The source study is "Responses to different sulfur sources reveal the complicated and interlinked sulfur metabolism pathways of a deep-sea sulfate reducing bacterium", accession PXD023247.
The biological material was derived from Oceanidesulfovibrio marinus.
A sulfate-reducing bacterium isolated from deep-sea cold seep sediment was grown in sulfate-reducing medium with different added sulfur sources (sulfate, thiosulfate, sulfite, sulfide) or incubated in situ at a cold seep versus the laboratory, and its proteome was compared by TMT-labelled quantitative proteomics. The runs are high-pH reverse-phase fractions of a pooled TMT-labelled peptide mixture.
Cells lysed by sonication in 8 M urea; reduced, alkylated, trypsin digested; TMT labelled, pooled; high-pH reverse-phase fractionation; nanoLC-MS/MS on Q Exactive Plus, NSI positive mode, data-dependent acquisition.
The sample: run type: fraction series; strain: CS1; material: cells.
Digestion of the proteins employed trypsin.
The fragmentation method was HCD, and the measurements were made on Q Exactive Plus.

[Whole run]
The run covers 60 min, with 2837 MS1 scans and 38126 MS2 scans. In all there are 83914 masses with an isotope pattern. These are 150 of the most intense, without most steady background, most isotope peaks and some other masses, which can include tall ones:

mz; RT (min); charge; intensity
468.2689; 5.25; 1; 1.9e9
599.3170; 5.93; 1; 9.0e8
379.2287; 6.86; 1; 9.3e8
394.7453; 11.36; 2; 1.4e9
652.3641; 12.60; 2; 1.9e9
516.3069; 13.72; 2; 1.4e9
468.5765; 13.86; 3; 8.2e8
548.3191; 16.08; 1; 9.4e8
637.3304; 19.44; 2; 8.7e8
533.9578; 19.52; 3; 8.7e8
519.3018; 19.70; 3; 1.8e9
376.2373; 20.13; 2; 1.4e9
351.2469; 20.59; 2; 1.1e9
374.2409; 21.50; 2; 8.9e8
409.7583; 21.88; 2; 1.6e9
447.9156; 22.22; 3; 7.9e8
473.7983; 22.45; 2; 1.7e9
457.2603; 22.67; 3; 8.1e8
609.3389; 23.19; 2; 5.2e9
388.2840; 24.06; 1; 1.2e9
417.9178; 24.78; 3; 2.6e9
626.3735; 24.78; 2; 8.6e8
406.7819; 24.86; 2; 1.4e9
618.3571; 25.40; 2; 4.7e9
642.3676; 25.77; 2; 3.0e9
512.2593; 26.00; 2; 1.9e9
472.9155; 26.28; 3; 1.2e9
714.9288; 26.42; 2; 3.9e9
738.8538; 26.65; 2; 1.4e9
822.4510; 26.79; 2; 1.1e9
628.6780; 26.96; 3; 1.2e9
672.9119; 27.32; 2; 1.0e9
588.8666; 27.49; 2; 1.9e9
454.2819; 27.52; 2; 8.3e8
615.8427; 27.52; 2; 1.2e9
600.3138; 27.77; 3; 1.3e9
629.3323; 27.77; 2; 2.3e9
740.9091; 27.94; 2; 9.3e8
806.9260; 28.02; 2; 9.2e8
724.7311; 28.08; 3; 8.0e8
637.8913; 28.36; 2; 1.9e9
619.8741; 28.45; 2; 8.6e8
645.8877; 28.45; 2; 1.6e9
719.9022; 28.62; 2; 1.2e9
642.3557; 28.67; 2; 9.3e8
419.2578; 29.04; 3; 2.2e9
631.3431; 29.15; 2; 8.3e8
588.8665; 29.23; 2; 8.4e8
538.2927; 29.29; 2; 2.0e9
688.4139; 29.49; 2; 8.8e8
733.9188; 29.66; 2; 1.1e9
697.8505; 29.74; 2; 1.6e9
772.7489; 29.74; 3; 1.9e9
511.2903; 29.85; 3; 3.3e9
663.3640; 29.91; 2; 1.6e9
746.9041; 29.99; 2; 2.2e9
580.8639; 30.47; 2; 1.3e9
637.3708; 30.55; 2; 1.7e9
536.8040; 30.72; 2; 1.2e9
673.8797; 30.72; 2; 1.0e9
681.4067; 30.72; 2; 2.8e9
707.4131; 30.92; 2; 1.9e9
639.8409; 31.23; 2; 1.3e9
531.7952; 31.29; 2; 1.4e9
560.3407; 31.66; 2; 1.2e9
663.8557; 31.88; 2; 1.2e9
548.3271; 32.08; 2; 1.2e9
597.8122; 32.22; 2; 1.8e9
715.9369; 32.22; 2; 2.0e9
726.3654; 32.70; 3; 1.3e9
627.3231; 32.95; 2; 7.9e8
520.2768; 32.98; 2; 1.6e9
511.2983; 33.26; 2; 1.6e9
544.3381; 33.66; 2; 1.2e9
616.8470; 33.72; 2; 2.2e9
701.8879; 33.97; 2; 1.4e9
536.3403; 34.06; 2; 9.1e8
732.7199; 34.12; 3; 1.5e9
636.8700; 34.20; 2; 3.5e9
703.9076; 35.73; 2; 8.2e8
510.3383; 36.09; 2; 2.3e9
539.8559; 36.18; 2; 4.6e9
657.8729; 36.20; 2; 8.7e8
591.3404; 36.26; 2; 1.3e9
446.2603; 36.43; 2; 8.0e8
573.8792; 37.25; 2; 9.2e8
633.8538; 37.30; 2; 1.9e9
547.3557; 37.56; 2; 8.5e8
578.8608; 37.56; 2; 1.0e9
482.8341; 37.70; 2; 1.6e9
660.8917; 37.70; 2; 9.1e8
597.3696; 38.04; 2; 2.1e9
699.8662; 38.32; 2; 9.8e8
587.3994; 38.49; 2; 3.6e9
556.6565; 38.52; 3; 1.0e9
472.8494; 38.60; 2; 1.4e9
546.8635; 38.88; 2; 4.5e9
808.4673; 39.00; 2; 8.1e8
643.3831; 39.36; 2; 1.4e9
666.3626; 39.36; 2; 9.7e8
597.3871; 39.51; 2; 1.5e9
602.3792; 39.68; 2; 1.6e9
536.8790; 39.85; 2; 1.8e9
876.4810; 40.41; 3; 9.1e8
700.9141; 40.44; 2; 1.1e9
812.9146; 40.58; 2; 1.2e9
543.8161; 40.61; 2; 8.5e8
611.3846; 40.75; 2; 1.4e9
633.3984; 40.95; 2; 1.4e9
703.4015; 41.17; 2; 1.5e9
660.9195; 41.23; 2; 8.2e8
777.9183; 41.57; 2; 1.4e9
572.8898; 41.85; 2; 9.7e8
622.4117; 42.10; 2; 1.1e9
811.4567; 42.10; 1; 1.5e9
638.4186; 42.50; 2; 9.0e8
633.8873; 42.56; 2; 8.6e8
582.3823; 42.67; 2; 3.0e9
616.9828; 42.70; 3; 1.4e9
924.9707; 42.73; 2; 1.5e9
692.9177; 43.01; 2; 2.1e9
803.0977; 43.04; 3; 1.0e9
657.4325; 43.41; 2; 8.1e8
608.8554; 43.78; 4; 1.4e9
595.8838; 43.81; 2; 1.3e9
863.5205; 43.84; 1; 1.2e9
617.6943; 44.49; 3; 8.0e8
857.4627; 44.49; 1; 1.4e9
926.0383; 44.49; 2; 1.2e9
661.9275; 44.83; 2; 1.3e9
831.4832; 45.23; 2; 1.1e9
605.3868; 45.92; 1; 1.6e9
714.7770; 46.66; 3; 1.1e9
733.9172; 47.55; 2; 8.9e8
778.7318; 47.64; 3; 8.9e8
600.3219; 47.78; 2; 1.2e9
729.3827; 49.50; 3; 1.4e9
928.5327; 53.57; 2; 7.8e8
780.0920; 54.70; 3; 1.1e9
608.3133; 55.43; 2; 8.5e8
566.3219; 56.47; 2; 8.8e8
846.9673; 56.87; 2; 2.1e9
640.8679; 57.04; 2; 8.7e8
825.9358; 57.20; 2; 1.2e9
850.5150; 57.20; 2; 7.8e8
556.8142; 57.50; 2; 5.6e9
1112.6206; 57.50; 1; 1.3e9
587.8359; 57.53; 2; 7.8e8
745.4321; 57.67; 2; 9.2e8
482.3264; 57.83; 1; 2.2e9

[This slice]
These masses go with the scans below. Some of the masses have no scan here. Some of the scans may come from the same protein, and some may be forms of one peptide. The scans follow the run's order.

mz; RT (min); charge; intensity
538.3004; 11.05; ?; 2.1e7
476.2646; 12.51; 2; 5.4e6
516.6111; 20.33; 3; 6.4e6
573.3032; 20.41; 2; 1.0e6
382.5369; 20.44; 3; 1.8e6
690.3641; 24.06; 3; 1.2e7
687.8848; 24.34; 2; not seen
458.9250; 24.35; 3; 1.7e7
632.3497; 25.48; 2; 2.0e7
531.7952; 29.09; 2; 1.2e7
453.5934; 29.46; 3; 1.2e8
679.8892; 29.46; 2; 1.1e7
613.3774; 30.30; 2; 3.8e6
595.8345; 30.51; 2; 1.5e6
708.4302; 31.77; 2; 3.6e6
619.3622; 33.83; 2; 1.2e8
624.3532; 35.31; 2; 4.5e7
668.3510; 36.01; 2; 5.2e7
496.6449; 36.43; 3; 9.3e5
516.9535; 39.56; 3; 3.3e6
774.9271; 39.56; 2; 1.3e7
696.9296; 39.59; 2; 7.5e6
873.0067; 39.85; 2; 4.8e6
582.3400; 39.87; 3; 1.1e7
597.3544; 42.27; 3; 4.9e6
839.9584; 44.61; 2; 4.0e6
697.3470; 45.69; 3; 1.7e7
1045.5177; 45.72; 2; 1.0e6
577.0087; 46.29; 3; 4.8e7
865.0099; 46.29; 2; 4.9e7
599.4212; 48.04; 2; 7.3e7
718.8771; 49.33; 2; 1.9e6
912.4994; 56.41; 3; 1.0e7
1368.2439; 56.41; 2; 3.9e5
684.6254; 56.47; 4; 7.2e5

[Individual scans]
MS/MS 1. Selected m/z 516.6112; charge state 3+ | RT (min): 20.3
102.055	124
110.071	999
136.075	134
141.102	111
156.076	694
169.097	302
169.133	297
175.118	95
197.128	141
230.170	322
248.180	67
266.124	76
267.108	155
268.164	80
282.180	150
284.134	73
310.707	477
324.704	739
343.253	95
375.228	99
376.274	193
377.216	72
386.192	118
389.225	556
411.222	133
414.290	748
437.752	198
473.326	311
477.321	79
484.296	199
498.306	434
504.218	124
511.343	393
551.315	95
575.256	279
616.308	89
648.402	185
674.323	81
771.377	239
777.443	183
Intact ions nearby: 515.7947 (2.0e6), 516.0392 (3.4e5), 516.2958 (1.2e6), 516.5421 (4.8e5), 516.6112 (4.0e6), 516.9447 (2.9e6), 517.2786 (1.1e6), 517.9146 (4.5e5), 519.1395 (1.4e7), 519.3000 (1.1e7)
Assignment: [+229.1629]-LAPHEPVAGYQH - 99%
Protein: YjbQ family protein (E8L03_09860, A0ABX6NF36)
Ion assignments: 156.076 y1+; 284.134 y2+; 504.218 y4+; 575.256 y5+; 674.323 y6+; 771.377 y7+; 386.192 y7++; 343.253 b1+; 414.290 b2+; 511.343 b3+; 648.402 b4+; 324.704 b4++; 777.443 b5+; 389.225 b5++; 437.752 b6++; 551.315 b9++; 266.124 y2-H2O+; 267.108 y2-NH3+; 141.102 internal AP-CO; 169.097 internal AP; 169.133 internal PV-CO; 197.128 internal PV; 268.164 internal PVA; 616.308 internal PVAGYQ; 102.055 Imm-E; 110.071 Imm-H; 136.075 Imm-Y; 230.170 intact tag

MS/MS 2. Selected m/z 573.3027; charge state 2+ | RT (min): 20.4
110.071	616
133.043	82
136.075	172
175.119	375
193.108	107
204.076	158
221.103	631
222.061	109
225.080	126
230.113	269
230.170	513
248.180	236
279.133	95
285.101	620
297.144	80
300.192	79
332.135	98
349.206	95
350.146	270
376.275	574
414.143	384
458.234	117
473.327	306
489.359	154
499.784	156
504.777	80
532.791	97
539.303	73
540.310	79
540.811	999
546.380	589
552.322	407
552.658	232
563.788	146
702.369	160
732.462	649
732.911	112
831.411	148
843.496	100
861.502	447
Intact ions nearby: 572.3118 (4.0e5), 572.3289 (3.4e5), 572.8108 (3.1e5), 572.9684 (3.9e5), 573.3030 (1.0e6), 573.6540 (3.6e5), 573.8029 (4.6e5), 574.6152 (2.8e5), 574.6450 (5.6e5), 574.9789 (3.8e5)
Assignment: M[+15.9949]HEWGLK[+229.1629] - 99%
Protein: Alpha-hydroxy-acid oxidizing protein (DQK91_06525, A0A6P1ZI89)
Ion assignments: 376.275 y1+; 489.359 y2+; 546.380 y3+; 732.462 y4+; 861.502 y5+; 499.784 y6++; 285.101 b2+; 414.143 b3+; 843.496 y5-H2O+; 221.103 b2-CH4SO+; 350.146 b3-CH4SO+; 110.071 Imm-H; 230.170 intact tag

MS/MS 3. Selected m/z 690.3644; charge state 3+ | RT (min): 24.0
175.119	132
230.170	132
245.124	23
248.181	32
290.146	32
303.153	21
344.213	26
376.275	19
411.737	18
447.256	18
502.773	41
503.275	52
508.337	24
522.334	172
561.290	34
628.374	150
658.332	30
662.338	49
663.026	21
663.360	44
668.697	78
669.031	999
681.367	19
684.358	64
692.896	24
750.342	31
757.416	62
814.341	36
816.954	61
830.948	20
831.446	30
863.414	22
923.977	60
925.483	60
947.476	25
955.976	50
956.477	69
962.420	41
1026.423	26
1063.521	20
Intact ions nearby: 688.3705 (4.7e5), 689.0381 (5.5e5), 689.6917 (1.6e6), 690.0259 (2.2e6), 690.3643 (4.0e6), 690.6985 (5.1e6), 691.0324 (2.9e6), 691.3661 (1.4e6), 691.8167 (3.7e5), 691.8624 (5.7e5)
Assignment: [+229.1629]-NSAALK[+229.1629]PDEEFM[+15.9949]SR - 99%
Protein: Lysophospholipid acyltransferase family protein (E8L03_09035, A0ABX6NH81)
Ion assignments: 175.119 y1+; 814.341 y6+; 1026.423 y8+; 344.213 b1+; 522.334 b6++; 628.374 b8++; 692.896 b9++; 757.416 b10++; 830.948 b11++; 245.124 y2-NH3+; 750.342 y6-CH4SO+; 962.420 y8-CH4SO+; 669.031 precursor-CH4SO+++; 684.358 precursor-H2O+++; 230.170 intact tag; 831.446 b11++ M+1

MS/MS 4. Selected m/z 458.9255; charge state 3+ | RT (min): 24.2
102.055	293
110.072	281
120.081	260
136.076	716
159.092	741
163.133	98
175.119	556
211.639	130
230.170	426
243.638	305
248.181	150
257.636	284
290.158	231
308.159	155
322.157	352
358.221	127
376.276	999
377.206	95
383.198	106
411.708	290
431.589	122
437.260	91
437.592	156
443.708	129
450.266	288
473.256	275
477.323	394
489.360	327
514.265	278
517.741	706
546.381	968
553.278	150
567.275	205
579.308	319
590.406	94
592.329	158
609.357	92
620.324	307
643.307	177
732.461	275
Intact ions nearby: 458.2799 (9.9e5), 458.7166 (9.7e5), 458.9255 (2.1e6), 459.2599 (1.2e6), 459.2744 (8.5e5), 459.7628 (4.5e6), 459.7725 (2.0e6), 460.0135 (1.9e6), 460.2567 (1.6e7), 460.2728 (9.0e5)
Compared with scan 2, the neutral mass is about 229.16 Da heavier. Shared peaks include scan 2's y1+, y2+, y3+ and y4+. Moved by the same mass: that scan's b2+ to 514.265, b3+ to 643.307.
Assignment: [+229.1629]-M[+15.9949]HEWGLK[+229.1629] - 99%
Protein: Alpha-hydroxy-acid oxidizing protein (DQK91_06525, A0A6P1ZI89)
Ion assignments: 376.276 y1+; 489.360 y2+; 546.381 y3+; 732.461 y4+; 377.206 b1+; 514.265 b2+; 257.636 b2++; 643.307 b3+; 322.157 b3++; 443.708 b5++; 358.221 y4-NH3++; 450.266 b2-CH4SO+; 579.308 b3-CH4SO+; 437.592 precursor-CH4SO+++; 102.055 Imm-E; 110.072 Imm-H; 159.092 Imm-W; 230.170 intact tag

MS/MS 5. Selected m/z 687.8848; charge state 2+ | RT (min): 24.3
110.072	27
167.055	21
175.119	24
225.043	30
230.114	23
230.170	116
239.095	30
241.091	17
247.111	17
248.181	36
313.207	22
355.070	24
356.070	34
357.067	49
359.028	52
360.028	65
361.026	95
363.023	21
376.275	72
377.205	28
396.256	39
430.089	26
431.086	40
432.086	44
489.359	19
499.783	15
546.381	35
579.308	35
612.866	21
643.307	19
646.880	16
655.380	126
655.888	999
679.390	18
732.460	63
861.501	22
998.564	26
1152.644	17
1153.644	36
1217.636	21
The same neutral mass as scan 4, in a different charge state and at about the same time. The peaks in common include scan 4's b1+, b3+, y1+, y2+, y3+ and y4+.
Assignment: [+229.1629]-M[+15.9949]HEWGLK[+229.1629] - 90%
Protein: Alpha-hydroxy-acid oxidizing protein (DQK91_06525, A0A6P1ZI89)
Ion assignments: 376.275 y1+; 489.359 y2+; 546.381 y3+; 732.460 y4+; 861.501 y5+; 998.564 y6+; 499.783 y6++; 377.205 b1+; 643.307 b3+; 579.308 b3-CH4SO+; 655.888 precursor-CH4SO++; 110.072 Imm-H; 230.170 intact tag

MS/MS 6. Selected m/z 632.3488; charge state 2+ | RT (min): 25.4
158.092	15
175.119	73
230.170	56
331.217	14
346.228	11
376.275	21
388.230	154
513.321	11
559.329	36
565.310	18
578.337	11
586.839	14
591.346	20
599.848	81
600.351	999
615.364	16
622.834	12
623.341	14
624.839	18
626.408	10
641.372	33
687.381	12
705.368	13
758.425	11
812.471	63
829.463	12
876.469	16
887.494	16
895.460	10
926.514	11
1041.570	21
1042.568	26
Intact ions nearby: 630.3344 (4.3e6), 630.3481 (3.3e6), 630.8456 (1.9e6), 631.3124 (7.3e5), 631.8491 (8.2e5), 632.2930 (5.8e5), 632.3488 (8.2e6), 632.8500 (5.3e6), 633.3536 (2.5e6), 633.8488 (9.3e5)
Assignment: [+229.1629]-M[+15.9949]SILADGGVR - 80%; or anything else - 20%
Protein: Alpha-hydroxy-acid oxidizing protein (DQK91_06525, A0A6P1ZI89), if the peptide is right
Ion assignments: 175.119 y1+; 388.230 y4+; 687.381 y7+; 887.494 y9+; 876.469 b6+; 158.092 y1-NH3+; 513.321 b3-CH4SO+; 626.408 b4-CH4SO+; 812.471 b6-CH4SO+; 926.514 b8-CH4SO+; 600.351 precursor-CH4SO++; 623.341 precursor-H2O++; 230.170 intact tag
Probably co-isolated: [+229.1629]-TLDGAAAM[+15.9949]LR (2+, m/z 632.35): 559.329 b3+; 705.368 y7+; 758.425 b6+; 829.463 b7+

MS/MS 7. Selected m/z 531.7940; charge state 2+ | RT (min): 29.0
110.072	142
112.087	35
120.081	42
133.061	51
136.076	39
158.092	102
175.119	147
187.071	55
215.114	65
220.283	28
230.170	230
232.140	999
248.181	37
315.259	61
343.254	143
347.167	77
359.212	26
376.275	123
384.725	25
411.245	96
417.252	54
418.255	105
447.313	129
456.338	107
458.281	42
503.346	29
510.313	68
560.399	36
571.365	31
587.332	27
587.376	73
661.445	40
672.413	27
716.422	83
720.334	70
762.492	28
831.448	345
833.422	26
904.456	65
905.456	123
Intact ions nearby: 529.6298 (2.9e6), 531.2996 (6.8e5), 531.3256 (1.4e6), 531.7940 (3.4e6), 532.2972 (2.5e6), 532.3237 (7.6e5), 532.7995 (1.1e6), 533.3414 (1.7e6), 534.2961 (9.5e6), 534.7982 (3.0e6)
Assignment: [+229.1629]-LLMEDGR - 99%
Protein: ABC transporter ATP-binding protein (DQK91_00090, A0A6P1ZQJ8)
Ion assignments: 175.119 y1+; 232.140 y2+; 347.167 y3+; 720.334 y6+; 343.254 b1+; 456.338 b2+; 587.376 b3+; 716.422 b4+; 831.448 b5+; 158.092 y1-NH3+; 215.114 y2-NH3+; 315.259 a1+; 112.087 Imm-R-NH3; 230.170 intact tag

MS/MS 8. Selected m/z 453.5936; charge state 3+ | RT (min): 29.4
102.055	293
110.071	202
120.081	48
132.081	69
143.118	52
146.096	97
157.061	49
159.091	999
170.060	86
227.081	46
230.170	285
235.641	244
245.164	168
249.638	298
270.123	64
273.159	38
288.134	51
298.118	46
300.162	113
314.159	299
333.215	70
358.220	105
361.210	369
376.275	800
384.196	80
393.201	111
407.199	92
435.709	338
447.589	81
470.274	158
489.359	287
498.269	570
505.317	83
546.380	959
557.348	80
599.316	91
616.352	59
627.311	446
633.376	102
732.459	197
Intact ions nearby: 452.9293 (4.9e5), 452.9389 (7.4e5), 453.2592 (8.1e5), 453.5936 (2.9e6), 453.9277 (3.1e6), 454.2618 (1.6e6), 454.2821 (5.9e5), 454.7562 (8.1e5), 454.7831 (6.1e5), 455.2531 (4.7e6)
Against scan 4, this peptide measures about 16.00 Da lighter. The peaks in common include scan 4's y1+, y2+, y3+ and y4+. Shifted by that mass, divided by the ion's charge: that scan's b1+ to 361.210, b2+ to 498.269, b2++ to 249.638, b3+ to 627.311, b3++ to 314.159.
Assignment: [+229.1629]-MHEWGLK[+229.1629] - 99%
Protein: Alpha-hydroxy-acid oxidizing protein (DQK91_06525, A0A6P1ZI89)
Ion assignments: 376.275 y1+; 489.359 y2+; 546.380 y3+; 732.459 y4+; 361.210 b1+; 498.269 b2+; 249.638 b2++; 627.311 b3+; 314.159 b3++; 407.199 b4++; 435.709 b5++; 358.220 y4-NH3++; 333.215 a1+; 470.274 a2+; 599.316 a3+; 447.589 precursor-H2O+++; 102.055 Imm-E; 110.071 Imm-H; 159.091 Imm-W; 230.170 intact tag

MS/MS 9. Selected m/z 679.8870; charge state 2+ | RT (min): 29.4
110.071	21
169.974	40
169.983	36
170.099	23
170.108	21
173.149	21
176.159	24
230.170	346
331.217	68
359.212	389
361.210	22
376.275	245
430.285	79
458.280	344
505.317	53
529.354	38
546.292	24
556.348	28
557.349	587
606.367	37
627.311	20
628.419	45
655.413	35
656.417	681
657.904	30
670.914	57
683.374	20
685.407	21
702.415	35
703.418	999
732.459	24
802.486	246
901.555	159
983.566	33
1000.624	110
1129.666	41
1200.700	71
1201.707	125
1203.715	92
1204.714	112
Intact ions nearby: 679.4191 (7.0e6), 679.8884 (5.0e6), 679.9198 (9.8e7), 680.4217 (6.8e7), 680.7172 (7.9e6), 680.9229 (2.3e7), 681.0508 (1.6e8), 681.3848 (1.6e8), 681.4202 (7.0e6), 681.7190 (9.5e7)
Same neutral mass as scan 8, in a different charge state and at about the same time. Shared peaks include that scan's b1+, b3+, y1+ and y4+.
Assignment: [+229.1629]-MHEWGLK[+229.1629] - 90%
Protein: Alpha-hydroxy-acid oxidizing protein (DQK91_06525, A0A6P1ZI89)
Ion assignments: 376.275 y1+; 732.459 y4+; 361.210 b1+; 627.311 b3+; 529.354 y3-NH3+; 110.071 Imm-H; 230.170 intact tag
Probably co-isolated: [+229.1629]-EVVVPTEK[+229.1629] (2+, m/z 679.92): 458.280 b2+; 505.317 y2+; 557.349 b3+; 606.367 y3+; 656.417 b4+; 703.418 y4+; 802.486 y5+; 901.555 y6+; 983.566 b7+; 1000.624 y7+

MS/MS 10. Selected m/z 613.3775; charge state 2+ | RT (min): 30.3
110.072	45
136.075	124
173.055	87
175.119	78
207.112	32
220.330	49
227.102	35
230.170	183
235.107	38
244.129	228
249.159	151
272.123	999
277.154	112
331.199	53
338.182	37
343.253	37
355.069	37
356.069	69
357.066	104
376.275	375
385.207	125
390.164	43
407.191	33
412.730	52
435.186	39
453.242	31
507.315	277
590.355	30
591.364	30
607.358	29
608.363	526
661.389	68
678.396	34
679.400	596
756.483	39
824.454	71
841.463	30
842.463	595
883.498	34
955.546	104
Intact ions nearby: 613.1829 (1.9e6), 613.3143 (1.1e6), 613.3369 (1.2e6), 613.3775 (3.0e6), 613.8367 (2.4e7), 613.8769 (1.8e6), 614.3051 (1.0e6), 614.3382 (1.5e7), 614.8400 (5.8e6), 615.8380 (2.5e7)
Assignment: [+229.1629]-IAAGLTPPTR - 90%
Protein: ATP-binding cassette domain-containing protein (E8L03_19490, A0ABX6NMP9)
Ion assignments: 175.119 y1+; 883.498 y9+; 343.253 b1+; 756.483 b6+; 453.242 y4-NH3+; 277.154 y5-H2O++; 230.170 intact tag

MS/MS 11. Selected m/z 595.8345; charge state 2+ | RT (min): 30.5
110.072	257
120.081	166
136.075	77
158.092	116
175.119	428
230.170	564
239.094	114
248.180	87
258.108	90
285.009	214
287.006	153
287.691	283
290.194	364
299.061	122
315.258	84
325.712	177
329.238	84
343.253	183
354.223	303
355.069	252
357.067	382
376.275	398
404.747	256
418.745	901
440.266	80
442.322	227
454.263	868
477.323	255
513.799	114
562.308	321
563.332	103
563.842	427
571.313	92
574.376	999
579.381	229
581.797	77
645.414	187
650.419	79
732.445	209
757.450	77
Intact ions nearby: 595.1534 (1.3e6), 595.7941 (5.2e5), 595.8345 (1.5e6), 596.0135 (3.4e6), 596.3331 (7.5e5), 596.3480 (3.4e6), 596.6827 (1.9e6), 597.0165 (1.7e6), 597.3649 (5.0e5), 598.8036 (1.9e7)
Assignment: [+229.1629]-MSPVLVC[+57.0215]R - 90%
Protein: ATP-binding cassette domain-containing protein (E8L03_19490, A0ABX6NMP9)
Ion assignments: 175.119 y1+; 757.450 b5+; 158.092 y1-NH3+; 230.170 intact tag
Probably co-isolated: [+229.1629]-VLHAGEAFSAPTK[+229.1629] (3+, m/z 596.01): 376.275 y1+; 442.322 b2+; 477.323 y2+; 574.376 y3+; 579.381 b3+; 645.414 y4+; 650.419 b4+; 732.445 y5+

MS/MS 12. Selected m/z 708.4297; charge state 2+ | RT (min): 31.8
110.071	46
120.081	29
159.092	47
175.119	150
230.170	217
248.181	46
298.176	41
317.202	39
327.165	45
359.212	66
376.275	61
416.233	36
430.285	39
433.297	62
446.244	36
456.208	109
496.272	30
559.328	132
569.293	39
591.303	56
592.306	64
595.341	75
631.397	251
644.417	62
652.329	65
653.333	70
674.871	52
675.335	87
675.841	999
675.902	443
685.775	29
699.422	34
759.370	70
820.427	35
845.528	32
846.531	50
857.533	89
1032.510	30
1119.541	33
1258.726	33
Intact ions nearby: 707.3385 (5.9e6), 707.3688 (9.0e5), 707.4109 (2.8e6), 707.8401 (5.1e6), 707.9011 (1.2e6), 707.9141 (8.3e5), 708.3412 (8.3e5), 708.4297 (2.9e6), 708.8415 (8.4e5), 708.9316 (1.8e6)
Assignment: [+229.1629]-SLEPVVEGK[+229.1629] - 90%
Protein: Lysophospholipid acyltransferase family protein (E8L03_09035, A0ABX6NH81)
Ion assignments: 376.275 y1+; 433.297 y2+; 857.533 y6+; 317.202 b1+; 430.285 b2+; 559.328 b3+; 699.422 precursor-H2O++; 230.170 intact tag

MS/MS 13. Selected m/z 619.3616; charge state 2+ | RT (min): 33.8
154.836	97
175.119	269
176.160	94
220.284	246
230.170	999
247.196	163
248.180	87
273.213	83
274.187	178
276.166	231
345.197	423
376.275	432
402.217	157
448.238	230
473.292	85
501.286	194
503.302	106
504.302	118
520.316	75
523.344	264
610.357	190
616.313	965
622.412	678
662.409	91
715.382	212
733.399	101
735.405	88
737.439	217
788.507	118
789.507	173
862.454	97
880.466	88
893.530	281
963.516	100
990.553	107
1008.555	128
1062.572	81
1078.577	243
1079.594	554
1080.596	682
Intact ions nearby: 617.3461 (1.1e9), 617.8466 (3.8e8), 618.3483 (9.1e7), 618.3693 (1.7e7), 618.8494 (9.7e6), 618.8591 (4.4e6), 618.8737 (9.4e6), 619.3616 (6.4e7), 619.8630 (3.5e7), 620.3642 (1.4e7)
Assignment: [+229.1629]-DGVDVFK[+229.1629] - 99%
Protein: Alpha-hydroxy-acid oxidizing protein (DQK91_06525, A0A6P1ZI89)
Ion assignments: 376.275 y1+; 523.344 y2+; 622.412 y3+; 737.439 y4+; 893.530 y6+; 345.197 b1+; 402.217 b2+; 501.286 b3+; 616.313 b4+; 715.382 b5+; 862.454 b6+; 473.292 a3+; 610.357 precursor-H2O++; 230.170 intact tag

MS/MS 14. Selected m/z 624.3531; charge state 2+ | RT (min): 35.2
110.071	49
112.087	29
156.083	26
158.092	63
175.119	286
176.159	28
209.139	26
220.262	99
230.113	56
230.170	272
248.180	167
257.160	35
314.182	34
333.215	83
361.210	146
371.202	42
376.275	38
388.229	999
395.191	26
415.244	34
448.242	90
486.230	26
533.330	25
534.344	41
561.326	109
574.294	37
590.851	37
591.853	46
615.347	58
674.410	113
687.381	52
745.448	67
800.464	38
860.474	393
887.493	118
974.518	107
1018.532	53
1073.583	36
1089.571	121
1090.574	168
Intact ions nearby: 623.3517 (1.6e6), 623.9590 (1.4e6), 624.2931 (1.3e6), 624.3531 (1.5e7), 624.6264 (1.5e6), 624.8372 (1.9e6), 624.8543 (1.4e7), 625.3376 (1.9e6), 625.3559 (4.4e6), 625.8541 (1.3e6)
Assignment: [+229.1629]-MSILADGGVR - 99%
Protein: Alpha-hydroxy-acid oxidizing protein (DQK91_06525, A0A6P1ZI89)
Ion assignments: 175.119 y1+; 388.229 y4+; 574.294 y6+; 687.381 y7+; 800.464 y8+; 887.493 y9+; 361.210 b1+; 448.242 b2+; 561.326 b3+; 674.410 b4+; 745.448 b5+; 860.474 b6+; 974.518 b8+; 1073.583 b9+; 158.092 y1-NH3+; 257.160 y2-NH3+; 314.182 y3-NH3+; 371.202 y4-NH3+; 486.230 y5-NH3+; 333.215 a1+; 533.330 a3+; 615.347 precursor-H2O++; 112.087 Imm-R-NH3; 230.170 intact tag

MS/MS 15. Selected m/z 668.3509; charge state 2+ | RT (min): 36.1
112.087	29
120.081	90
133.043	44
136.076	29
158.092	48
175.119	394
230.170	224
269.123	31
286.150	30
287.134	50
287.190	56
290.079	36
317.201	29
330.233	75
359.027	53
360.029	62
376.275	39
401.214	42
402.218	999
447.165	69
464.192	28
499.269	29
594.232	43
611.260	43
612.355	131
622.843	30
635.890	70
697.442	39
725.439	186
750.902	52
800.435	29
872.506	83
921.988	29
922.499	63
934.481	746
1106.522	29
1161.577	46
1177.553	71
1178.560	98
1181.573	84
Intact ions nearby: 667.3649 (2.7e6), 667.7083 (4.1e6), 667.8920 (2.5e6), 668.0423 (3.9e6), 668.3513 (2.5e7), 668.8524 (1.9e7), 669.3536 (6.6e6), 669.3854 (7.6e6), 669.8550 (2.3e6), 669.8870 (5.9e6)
Assignment: [+229.1629]-GDPLIFC[+57.0215]ER - 99%
Protein: Glycosyltransferase family 4 protein (E8L03_13050, A0ABX6NJA2)
Ion assignments: 175.119 y1+; 464.192 y3+; 611.260 y4+; 934.481 y7+; 287.190 b1+; 402.218 b2+; 499.269 b3+; 612.355 b4+; 725.439 b5+; 872.506 b6+; 1161.577 b8+; 158.092 y1-NH3+; 286.150 y2-H2O+; 287.134 y2-NH3+; 447.165 y3-NH3+; 594.232 y4-NH3+; 697.442 a5+; 290.079 internal C[+57.0215]E; 112.087 Imm-R-NH3; 120.081 Imm-F; 133.043 Imm-C(cam); 230.170 intact tag

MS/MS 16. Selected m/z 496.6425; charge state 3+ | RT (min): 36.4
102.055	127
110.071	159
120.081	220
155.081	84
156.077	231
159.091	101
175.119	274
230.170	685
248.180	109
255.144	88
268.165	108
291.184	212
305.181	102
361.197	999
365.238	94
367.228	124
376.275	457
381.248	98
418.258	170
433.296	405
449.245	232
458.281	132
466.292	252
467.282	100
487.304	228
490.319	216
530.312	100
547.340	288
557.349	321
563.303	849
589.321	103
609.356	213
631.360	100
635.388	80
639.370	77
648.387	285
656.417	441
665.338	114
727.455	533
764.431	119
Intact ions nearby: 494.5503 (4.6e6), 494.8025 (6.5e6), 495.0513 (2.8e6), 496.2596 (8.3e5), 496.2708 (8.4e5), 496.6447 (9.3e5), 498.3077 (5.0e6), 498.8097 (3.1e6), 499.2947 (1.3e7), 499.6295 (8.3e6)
Assignment: [+229.1629]-EVVVAITNGK[+229.1629] - 90%
Protein: YjbQ family protein (E8L03_09860, A0ABX6NF36)
Ion assignments: 376.275 y1+; 433.296 y2+; 547.340 y3+; 648.387 y4+; 466.292 y7++; 458.281 b2+; 557.349 b3+; 656.417 b4+; 727.455 b5+; 530.312 y3-NH3+; 631.360 y4-NH3+; 102.055 Imm-E; 230.170 intact tag

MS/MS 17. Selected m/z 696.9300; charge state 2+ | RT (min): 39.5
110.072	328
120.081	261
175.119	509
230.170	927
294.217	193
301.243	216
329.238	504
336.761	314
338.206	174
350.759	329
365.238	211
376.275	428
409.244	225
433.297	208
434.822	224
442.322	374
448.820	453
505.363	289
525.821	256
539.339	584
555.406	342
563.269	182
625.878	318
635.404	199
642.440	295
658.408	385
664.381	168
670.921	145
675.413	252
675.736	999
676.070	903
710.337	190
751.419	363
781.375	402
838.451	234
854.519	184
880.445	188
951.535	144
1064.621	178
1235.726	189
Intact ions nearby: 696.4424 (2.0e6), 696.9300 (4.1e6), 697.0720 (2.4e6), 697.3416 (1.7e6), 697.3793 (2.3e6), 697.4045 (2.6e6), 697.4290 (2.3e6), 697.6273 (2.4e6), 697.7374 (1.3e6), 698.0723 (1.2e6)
Assignment: [+229.1629]-VLLSPDYK[+229.1629] - 99%
Protein: Lysophospholipid acyltransferase family protein (E8L03_09035, A0ABX6NH81)
Ion assignments: 376.275 y1+; 539.339 y2+; 751.419 y4+; 838.451 y5+; 951.535 y6+; 1064.621 y7+; 329.238 b1+; 442.322 b2+; 555.406 b3+; 642.440 b4+; 854.519 b6+; 301.243 a1+; 230.170 intact tag

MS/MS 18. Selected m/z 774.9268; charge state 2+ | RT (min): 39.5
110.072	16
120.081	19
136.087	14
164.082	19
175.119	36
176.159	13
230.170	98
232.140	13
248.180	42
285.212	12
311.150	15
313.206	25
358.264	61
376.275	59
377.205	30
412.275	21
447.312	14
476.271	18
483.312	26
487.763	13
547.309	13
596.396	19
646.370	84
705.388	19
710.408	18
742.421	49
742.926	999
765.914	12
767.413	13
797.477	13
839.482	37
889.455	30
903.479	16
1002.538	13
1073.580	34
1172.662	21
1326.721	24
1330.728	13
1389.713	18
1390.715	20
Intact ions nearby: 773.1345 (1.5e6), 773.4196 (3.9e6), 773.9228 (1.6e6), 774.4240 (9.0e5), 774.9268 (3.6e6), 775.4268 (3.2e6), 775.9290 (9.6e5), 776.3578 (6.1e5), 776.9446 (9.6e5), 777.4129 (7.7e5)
Assignment: [+229.1629]-M[+15.9949]VALGADAVMIGR - 99%
Protein: Alpha-hydroxy-acid oxidizing protein (DQK91_06525, A0A6P1ZI89)
Ion assignments: 175.119 y1+; 232.140 y2+; 646.370 y6+; 889.455 y9+; 1002.538 y10+; 377.205 b1+; 476.271 b2+; 547.309 b3+; 903.479 b7+; 1073.580 b9+; 412.275 b2-CH4SO+; 483.312 b3-CH4SO+; 596.396 b4-CH4SO+; 839.482 b7-CH4SO+; 742.926 precursor-CH4SO++; 765.914 precursor-H2O++; 230.170 intact tag

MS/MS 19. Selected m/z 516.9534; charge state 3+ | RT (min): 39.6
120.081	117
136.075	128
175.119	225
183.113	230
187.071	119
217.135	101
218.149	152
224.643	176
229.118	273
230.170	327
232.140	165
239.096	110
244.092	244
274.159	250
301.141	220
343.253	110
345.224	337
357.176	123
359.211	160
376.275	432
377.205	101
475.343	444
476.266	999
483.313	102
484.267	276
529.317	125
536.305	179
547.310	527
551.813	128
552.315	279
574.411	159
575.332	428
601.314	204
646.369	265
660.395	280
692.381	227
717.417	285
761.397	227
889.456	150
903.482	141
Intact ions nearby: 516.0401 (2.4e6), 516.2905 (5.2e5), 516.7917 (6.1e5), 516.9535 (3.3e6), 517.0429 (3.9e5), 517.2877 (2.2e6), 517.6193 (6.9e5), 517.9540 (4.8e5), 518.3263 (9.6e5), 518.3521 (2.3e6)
Same neutral mass as scan 18, in a different charge state and at about the same time. Recurring here: scan 18's b1+, b3+, b7+, y1+, y2+, y6+ and y9+.
Assignment: [+229.1629]-M[+15.9949]VALGADAVMIGR - 99%
Protein: Alpha-hydroxy-acid oxidizing protein (DQK91_06525, A0A6P1ZI89)
Ion assignments: 175.119 y1+; 232.140 y2+; 345.224 y3+; 575.332 y5+; 646.369 y6+; 761.397 y7+; 889.456 y9+; 377.205 b1+; 547.310 b3+; 660.395 b4+; 717.417 b5+; 903.482 b7+; 483.313 b3-CH4SO+; 187.071 internal AD; 244.092 internal GAD; 357.176 internal LGAD; 230.170 intact tag

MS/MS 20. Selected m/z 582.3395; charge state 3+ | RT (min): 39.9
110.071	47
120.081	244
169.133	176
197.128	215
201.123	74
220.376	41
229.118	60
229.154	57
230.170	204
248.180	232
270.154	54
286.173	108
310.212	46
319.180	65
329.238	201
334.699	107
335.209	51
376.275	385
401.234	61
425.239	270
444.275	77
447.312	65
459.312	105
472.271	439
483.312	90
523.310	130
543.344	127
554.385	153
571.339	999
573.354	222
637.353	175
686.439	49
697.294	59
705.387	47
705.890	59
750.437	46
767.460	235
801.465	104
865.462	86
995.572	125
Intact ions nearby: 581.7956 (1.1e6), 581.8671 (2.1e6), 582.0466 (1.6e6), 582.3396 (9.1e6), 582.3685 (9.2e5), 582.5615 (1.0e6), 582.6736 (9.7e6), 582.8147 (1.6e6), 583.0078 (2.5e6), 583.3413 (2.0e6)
Assignment: [+229.1629]-GNAVPVIDLNM[+15.9949]K[+229.1629] - 99%
Protein: Chemotaxis protein CheW (E8L03_14600, A0ABX6NHG7)
Ion assignments: 376.275 y1+; 523.310 y2+; 637.353 y3+; 319.180 y3++; 750.437 y4+; 865.462 y5+; 401.234 b2+; 472.271 b3+; 571.339 b4+; 767.460 b6+; 995.572 b8+; 459.312 y2-CH4SO+; 573.354 y3-CH4SO+; 686.439 y4-CH4SO+; 801.465 y5-CH4SO+; 444.275 a3+; 543.344 a4+; 169.133 internal VP-CO; 197.128 internal VP; 201.123 internal ID-CO; 229.118 internal ID; 310.212 internal PVI; 425.239 internal PVID; 230.170 intact tag

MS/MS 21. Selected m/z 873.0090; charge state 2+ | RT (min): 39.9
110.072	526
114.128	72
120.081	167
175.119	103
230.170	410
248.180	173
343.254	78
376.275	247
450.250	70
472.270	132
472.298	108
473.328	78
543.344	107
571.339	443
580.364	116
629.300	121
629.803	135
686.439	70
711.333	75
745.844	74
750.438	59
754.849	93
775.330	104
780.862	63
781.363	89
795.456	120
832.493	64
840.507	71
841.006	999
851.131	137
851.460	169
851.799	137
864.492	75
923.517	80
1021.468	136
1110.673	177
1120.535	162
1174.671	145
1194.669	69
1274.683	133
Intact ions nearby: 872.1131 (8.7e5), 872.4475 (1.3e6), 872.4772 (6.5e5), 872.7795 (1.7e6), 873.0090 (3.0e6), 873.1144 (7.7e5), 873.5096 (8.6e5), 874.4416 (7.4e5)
Same neutral mass as scan 20, in a different charge state and at about the same time. Shared peaks include scan 20's b3+, b4+, y1+ and y4+.
Assignment: [+229.1629]-GNAVPVIDLNM[+15.9949]K[+229.1629] - 90%
Protein: Chemotaxis protein CheW (E8L03_14600, A0ABX6NHG7)
Ion assignments: 376.275 y1+; 750.438 y4+; 1174.671 y8+; 472.270 b3+; 571.339 b4+; 686.439 y4-CH4SO+; 1110.673 y8-CH4SO+; 543.344 a4+; 841.006 precursor-CH4SO++; 864.492 precursor-NH3++; 230.170 intact tag
Probably co-isolated: [+229.1629]-EEGDDVFVHYSAIQSQGFK[+229.1629] (3+, m/z 872.11): 580.364 y3+; 775.330 b5+; 795.456 y5+; 923.517 y6+; 1021.468 b7+; 1120.535 b8+; 1194.669 y9+

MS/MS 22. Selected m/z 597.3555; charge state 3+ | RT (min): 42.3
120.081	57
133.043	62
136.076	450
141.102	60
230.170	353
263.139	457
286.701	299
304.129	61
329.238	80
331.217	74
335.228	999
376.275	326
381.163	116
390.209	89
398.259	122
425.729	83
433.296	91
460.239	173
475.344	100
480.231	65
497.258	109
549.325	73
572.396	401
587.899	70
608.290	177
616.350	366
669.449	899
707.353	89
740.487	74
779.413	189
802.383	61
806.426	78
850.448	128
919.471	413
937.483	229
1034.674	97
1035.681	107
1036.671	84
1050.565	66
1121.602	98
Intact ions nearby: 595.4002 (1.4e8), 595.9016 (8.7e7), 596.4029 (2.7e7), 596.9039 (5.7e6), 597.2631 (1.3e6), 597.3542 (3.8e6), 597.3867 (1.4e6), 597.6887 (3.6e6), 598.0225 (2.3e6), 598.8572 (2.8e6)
Assignment: [+229.1629]-TVADYASLAPPVK[+229.1629] - 99%
Protein: histidine kinase (E8L03_09045, A0ABX6NES3)
Ion assignments: 376.275 y1+; 475.344 y2+; 572.396 y3+; 286.701 y3++; 669.449 y4+; 335.228 y4++; 740.487 y5+; 331.217 b1+; 616.350 b4+; 779.413 b5+; 850.448 b6+; 937.483 b7+; 1050.565 b8+; 1121.602 b9+; 919.471 b7-H2O+; 136.076 Imm-Y; 230.170 intact tag

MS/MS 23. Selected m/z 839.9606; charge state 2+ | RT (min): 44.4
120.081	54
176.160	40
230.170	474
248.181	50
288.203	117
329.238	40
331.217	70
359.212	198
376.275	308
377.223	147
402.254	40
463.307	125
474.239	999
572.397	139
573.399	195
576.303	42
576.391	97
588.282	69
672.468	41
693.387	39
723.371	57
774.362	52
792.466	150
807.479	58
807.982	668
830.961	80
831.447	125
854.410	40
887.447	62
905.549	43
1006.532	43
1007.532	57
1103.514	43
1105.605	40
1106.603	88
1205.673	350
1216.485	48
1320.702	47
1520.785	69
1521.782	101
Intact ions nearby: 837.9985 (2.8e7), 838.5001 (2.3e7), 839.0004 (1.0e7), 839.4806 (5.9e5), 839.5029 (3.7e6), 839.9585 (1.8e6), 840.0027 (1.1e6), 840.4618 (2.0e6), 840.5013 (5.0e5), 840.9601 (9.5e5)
Assignment: [+229.1629]-EN[+0.9840]NWISELSK[+229.1629] - 99%
Protein: Lysophospholipid acyltransferase family protein (E8L03_09035, A0ABX6NH81)
Ion assignments: 376.275 y1+; 463.307 y2+; 576.391 y3+; 792.466 y5+; 905.549 y6+; 1205.673 y8+; 1320.702 y9+; 359.212 b1+; 474.239 b2+; 588.282 b3+; 774.362 b4+; 887.447 b5+; 1103.514 b7+; 331.217 a1+; 831.447 precursor-NH3++; 230.170 intact tag

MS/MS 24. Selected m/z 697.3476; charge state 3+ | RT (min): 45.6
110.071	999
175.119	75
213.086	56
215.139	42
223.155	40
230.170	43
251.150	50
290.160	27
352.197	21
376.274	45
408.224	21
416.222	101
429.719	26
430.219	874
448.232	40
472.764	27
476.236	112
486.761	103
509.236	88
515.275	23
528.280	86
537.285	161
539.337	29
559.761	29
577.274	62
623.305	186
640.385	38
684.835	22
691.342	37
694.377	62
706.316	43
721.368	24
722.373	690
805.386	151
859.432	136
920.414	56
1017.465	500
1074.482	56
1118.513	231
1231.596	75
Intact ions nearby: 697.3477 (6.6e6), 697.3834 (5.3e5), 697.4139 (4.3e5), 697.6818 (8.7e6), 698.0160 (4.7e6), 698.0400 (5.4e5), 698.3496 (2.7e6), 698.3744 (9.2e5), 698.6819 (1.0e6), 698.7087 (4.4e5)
Assignment: [+229.1629]-MDFVHITPDVEEC[+57.0215]LR - 99%
Protein: YjbQ family protein (E8L03_09860, A0ABX6NF36)
Ion assignments: 175.119 y1+; 448.232 y3+; 577.274 y4+; 706.316 y5+; 805.386 y6+; 920.414 y7+; 1017.465 y8+; 509.236 y8++; 1118.513 y9+; 559.761 y9++; 1231.596 y10+; 684.835 y11++; 476.236 b2+; 623.305 b3+; 722.373 b4+; 859.432 b5+; 430.219 b5++; 486.761 b6++; 537.285 b7++; 528.280 b7-H2O++; 694.377 a4+; 691.342 precursor-H2O+++; 213.086 internal PD; 215.139 internal IT; 223.155 internal HI-CO; 251.150 internal HI; 352.197 internal HIT; 110.071 Imm-H; 230.170 intact tag

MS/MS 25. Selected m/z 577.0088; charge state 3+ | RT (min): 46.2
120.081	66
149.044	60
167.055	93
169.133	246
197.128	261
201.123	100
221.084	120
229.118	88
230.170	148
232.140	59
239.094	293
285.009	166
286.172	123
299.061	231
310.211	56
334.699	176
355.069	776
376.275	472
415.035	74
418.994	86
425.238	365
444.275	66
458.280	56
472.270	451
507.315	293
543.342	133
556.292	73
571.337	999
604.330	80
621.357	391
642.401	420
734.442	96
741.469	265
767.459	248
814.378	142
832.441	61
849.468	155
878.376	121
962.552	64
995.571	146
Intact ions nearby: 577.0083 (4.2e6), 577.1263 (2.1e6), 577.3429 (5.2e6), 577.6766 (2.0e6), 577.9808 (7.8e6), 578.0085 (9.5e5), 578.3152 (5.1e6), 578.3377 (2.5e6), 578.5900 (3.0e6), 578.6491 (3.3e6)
Compared with scan 20, the neutral mass is about 15.99 Da lighter. Shared peaks include that scan's b3+, b4+, b6+, b8+ and y1+. Shifted by that mass: scan 20's y2+ to 507.315, y3+ to 621.357, y4+ to 734.442, y5+ to 849.468.
Assignment: [+229.1629]-GNAVPVIDLNMK[+229.1629] - 99%
Protein: Chemotaxis protein CheW (E8L03_14600, A0ABX6NHG7)
Ion assignments: 376.275 y1+; 507.315 y2+; 621.357 y3+; 734.442 y4+; 849.468 y5+; 425.238 y5++; 962.552 y6+; 472.270 b3+; 571.337 b4+; 767.459 b6+; 995.571 b8+; 604.330 y3-NH3+; 832.441 y5-NH3+; 444.275 a3+; 543.342 a4+; 169.133 internal VP-CO; 197.128 internal VP; 201.123 internal ID-CO; 229.118 internal ID; 310.211 internal PVI; 230.170 intact tag

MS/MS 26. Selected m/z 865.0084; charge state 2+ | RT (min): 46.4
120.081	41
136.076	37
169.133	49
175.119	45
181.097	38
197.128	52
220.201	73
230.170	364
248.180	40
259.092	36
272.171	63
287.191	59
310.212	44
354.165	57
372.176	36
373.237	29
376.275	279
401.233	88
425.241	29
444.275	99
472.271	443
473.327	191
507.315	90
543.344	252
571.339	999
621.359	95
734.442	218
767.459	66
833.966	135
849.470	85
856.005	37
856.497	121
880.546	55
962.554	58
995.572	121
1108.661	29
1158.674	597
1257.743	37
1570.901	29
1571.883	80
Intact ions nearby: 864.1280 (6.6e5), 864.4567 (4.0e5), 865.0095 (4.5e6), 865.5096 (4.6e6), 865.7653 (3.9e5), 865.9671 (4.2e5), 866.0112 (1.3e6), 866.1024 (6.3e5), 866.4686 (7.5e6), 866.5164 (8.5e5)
Same neutral mass as scan 25, in a different charge state and at about the same time. Recurring here: scan 25's b6+, b8+, y1+, y2+, y3+, y4+, y5+ and y6+.
Assignment: [+229.1629]-GNAVPVIDLNMK[+229.1629] - 99%
Protein: Chemotaxis protein CheW (E8L03_14600, A0ABX6NHG7)
Ion assignments: 376.275 y1+; 507.315 y2+; 621.359 y3+; 734.442 y4+; 849.470 y5+; 962.554 y6+; 1158.674 y8+; 1257.743 y9+; 287.191 b1+; 401.233 b2+; 472.271 b3+; 571.339 b4+; 767.459 b6+; 880.546 b7+; 995.572 b8+; 1108.661 b9+; 373.237 a2+; 444.275 a3+; 543.344 a4+; 856.005 precursor-H2O++; 856.497 precursor-NH3++; 169.133 internal VP-CO; 197.128 internal VP; 310.212 internal PVI; 425.241 internal PVID; 230.170 intact tag

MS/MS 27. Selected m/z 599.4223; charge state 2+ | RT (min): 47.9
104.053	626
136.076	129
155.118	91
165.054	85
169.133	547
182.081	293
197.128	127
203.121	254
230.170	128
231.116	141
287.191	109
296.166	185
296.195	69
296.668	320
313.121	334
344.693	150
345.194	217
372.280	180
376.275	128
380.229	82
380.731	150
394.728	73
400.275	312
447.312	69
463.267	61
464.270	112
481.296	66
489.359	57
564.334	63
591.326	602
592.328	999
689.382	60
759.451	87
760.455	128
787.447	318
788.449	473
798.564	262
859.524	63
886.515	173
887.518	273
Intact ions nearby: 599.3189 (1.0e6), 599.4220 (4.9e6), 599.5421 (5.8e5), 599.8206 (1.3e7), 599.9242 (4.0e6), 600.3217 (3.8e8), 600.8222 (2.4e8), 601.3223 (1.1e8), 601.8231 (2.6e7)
Assignment: [+229.1629]-GIPVLLK[+229.1629] - 90%
Protein: Lysophospholipid acyltransferase family protein (E8L03_09035, A0ABX6NH81)
Ion assignments: 376.275 y1+; 489.359 y2+; 798.564 y5+; 287.191 b1+; 400.275 b2+; 372.280 a2+; 230.170 intact tag

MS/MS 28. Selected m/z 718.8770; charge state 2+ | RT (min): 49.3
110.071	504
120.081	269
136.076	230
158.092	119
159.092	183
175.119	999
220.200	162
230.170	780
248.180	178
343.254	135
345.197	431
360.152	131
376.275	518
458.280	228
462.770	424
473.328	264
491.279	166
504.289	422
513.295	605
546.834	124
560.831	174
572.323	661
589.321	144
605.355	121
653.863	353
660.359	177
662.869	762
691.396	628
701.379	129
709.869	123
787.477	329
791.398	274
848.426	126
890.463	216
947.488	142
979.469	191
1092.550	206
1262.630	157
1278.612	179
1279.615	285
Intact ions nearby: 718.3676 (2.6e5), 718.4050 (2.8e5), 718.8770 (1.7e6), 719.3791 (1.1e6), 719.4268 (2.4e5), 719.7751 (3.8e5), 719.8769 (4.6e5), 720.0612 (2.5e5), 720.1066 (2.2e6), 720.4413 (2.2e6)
Assignment: [+229.1629]-DLMAMVGLSDR - 99%
Protein: ABC transporter ATP-binding protein (DQK91_00090, A0A6P1ZQJ8)
Ion assignments: 175.119 y1+; 848.426 y8+; 979.469 y9+; 1092.550 y10+; 345.197 b1+; 458.280 b2+; 589.321 b3+; 660.359 b4+; 791.398 b5+; 890.463 b6+; 947.488 b7+; 1262.630 b10+; 158.092 y1-NH3+; 360.152 y3-NH3+; 709.869 precursor-H2O++; 230.170 intact tag

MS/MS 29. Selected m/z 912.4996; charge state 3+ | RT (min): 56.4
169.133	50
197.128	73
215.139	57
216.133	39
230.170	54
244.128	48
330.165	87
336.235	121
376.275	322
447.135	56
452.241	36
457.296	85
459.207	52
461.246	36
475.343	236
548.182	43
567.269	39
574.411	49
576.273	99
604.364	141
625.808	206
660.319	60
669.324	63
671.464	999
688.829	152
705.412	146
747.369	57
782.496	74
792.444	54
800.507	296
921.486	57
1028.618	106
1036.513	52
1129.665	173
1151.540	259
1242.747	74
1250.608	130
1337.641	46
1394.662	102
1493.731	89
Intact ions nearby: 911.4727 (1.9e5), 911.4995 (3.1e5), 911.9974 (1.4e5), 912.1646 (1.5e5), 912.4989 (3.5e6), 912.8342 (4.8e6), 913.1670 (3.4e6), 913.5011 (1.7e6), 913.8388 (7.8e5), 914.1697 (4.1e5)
Assignment: [+229.1629]-NIFTSEDDVSGVITDIEPVVK[+229.1629] - 99%
Protein: Lysophospholipid acyltransferase family protein (E8L03_09035, A0ABX6NH81)
Ion assignments: 376.275 y1+; 475.343 y2+; 574.411 y3+; 671.464 y4+; 336.235 y4++; 800.507 y5+; 1028.618 y7+; 1129.665 y8+; 1242.747 y9+; 457.296 b2+; 604.364 b3+; 705.412 b4+; 792.444 b5+; 921.486 b6+; 1036.513 b7+; 1151.540 b8+; 1250.608 b9+; 1337.641 b10+; 1394.662 b11+; 1493.731 b12+; 782.496 y5-H2O+; 169.133 internal PV-CO; 197.128 internal PV; 215.139 internal IT; 244.128 internal VSG; 330.165 internal ITD; 447.135 internal SEDD; 459.207 internal TDIE; 230.170 intact tag

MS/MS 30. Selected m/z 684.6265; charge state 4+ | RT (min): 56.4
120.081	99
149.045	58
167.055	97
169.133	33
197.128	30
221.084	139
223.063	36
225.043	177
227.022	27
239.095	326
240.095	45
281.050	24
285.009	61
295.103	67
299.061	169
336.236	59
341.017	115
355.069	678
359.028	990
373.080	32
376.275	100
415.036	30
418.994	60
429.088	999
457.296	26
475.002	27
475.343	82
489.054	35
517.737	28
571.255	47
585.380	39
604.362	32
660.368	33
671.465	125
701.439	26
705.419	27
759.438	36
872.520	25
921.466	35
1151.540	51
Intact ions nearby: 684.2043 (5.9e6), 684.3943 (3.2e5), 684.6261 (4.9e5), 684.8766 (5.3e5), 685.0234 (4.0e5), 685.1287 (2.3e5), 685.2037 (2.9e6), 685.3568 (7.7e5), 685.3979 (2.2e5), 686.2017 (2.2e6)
Same neutral mass as scan 29, at another charge and at about the same time. Shared peaks include that scan's b2+, b3+, b8+, y1+, y2+, y4+ and y4++.
Assignment: [+229.1629]-NIFTSEDDVSGVITDIEPVVK[+229.1629] - 90%
Protein: Lysophospholipid acyltransferase family protein (E8L03_09035, A0ABX6NH81)
Ion assignments: 376.275 y1+; 475.343 y2+; 671.465 y4+; 336.236 y4++; 457.296 b2+; 604.362 b3+; 1151.540 b8+; 120.081 Imm-F

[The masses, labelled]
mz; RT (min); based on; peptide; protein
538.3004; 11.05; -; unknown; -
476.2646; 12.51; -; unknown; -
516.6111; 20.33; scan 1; [+229.1629]-LAPHEPVAGYQH; YjbQ family protein (A0ABX6NF36)
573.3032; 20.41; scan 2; M[+15.9949]HEWGLK[+229.1629]; Alpha-hydroxy-acid oxidizing protein (A0A6P1ZI89)
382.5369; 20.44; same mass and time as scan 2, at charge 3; M[+15.9949]HEWGLK[+229.1629]; Alpha-hydroxy-acid oxidizing protein (A0A6P1ZI89)
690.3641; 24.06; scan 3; [+229.1629]-NSAALK[+229.1629]PDEEFM[+15.9949]SR; Lysophospholipid acyltransferase family protein (A0ABX6NH81)
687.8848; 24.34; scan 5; [+229.1629]-M[+15.9949]HEWGLK[+229.1629]; Alpha-hydroxy-acid oxidizing protein (A0A6P1ZI89)
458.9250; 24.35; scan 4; [+229.1629]-M[+15.9949]HEWGLK[+229.1629]; Alpha-hydroxy-acid oxidizing protein (A0A6P1ZI89)
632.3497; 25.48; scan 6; [+229.1629]-M[+15.9949]SILADGGVR (uncertain); Alpha-hydroxy-acid oxidizing protein (A0A6P1ZI89), if the peptide is right
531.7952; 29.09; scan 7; [+229.1629]-LLMEDGR; ABC transporter ATP-binding protein (A0A6P1ZQJ8)
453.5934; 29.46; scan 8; [+229.1629]-MHEWGLK[+229.1629]; Alpha-hydroxy-acid oxidizing protein (A0A6P1ZI89)
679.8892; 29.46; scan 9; [+229.1629]-MHEWGLK[+229.1629]; Alpha-hydroxy-acid oxidizing protein (A0A6P1ZI89)
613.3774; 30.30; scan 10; [+229.1629]-IAAGLTPPTR; ATP-binding cassette domain-containing protein (A0ABX6NMP9)
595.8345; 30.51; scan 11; [+229.1629]-MSPVLVC[+57.0215]R; ATP-binding cassette domain-containing protein (A0ABX6NMP9)
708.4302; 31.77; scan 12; [+229.1629]-SLEPVVEGK[+229.1629]; Lysophospholipid acyltransferase family protein (A0ABX6NH81)
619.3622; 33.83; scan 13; [+229.1629]-DGVDVFK[+229.1629]; Alpha-hydroxy-acid oxidizing protein (A0A6P1ZI89)
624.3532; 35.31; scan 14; [+229.1629]-MSILADGGVR; Alpha-hydroxy-acid oxidizing protein (A0A6P1ZI89)
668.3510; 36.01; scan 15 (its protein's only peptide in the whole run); [+229.1629]-GDPLIFC[+57.0215]ER; Glycosyltransferase family 4 protein (A0ABX6NJA2) (rests on one peptide)
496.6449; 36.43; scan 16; [+229.1629]-EVVVAITNGK[+229.1629]; YjbQ family protein (A0ABX6NF36)
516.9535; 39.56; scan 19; [+229.1629]-M[+15.9949]VALGADAVMIGR; Alpha-hydroxy-acid oxidizing protein (A0A6P1ZI89)
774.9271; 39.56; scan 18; [+229.1629]-M[+15.9949]VALGADAVMIGR; Alpha-hydroxy-acid oxidizing protein (A0A6P1ZI89)
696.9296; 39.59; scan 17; [+229.1629]-VLLSPDYK[+229.1629]; Lysophospholipid acyltransferase family protein (A0ABX6NH81)
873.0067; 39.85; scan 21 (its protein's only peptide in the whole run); [+229.1629]-GNAVPVIDLNM[+15.9949]K[+229.1629]; Chemotaxis protein CheW (A0ABX6NHG7) (rests on one peptide)
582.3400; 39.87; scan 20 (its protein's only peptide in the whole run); [+229.1629]-GNAVPVIDLNM[+15.9949]K[+229.1629]; Chemotaxis protein CheW (A0ABX6NHG7) (rests on one peptide)
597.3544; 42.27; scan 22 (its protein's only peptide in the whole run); [+229.1629]-TVADYASLAPPVK[+229.1629]; histidine kinase (A0ABX6NES3) (rests on one peptide)
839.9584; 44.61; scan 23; [+229.1629]-EN[+0.9840]NWISELSK[+229.1629]; Lysophospholipid acyltransferase family protein (A0ABX6NH81)
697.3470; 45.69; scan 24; [+229.1629]-MDFVHITPDVEEC[+57.0215]LR; YjbQ family protein (A0ABX6NF36)
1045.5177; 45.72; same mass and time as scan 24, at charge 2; [+229.1629]-MDFVHITPDVEEC[+57.0215]LR; YjbQ family protein (A0ABX6NF36)
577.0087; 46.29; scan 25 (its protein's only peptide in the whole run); [+229.1629]-GNAVPVIDLNMK[+229.1629]; Chemotaxis protein CheW (A0ABX6NHG7) (rests on one peptide)
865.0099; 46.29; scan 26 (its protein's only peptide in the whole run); [+229.1629]-GNAVPVIDLNMK[+229.1629]; Chemotaxis protein CheW (A0ABX6NHG7) (rests on one peptide)
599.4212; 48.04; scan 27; [+229.1629]-GIPVLLK[+229.1629]; Lysophospholipid acyltransferase family protein (A0ABX6NH81)
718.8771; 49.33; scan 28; [+229.1629]-DLMAMVGLSDR; ABC transporter ATP-binding protein (A0A6P1ZQJ8)
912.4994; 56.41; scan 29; [+229.1629]-NIFTSEDDVSGVITDIEPVVK[+229.1629]; Lysophospholipid acyltransferase family protein (A0ABX6NH81)
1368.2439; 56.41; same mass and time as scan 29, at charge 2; [+229.1629]-NIFTSEDDVSGVITDIEPVVK[+229.1629]; Lysophospholipid acyltransferase family protein (A0ABX6NH81)
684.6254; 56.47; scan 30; [+229.1629]-NIFTSEDDVSGVITDIEPVVK[+229.1629]; Lysophospholipid acyltransferase family protein (A0ABX6NH81)

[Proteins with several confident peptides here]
- Scans 1, 16 and 24: 3 peptides of YjbQ family protein (E8L03_09860, A0ABX6NF36). These scans cover residues 16-30, 70-81 and 100-109 of its 138 residues.
- Scans 2, 4, 5, 8, 9, 13, 14, 18 and 19: 4 peptides of Alpha-hydroxy-acid oxidizing protein (DQK91_06525, A0A6P1ZI89). These scans cover residues 203-209 and 263-292 of its 342 residues. Scan 6 may belong here too.
- Scans 3, 12, 17, 23, 27, 29 and 30: 6 peptides of Lysophospholipid acyltransferase family protein (E8L03_09035, A0ABX6NH81). These scans cover residues 45-58, 308-316, 468-475, 501-510 and 533-560 of its 623 residues.
- Scans 7 and 28: 2 peptides of ABC transporter ATP-binding protein (DQK91_00090, A0A6P1ZQJ8). These scans cover residues 119-129 and 206-212 of its 219 residues.
- Scans 10 and 11: 2 peptides of ATP-binding cassette domain-containing protein (E8L03_19490, A0ABX6NMP9). These scans cover residues 1-8 and 49-58 of its 223 residues.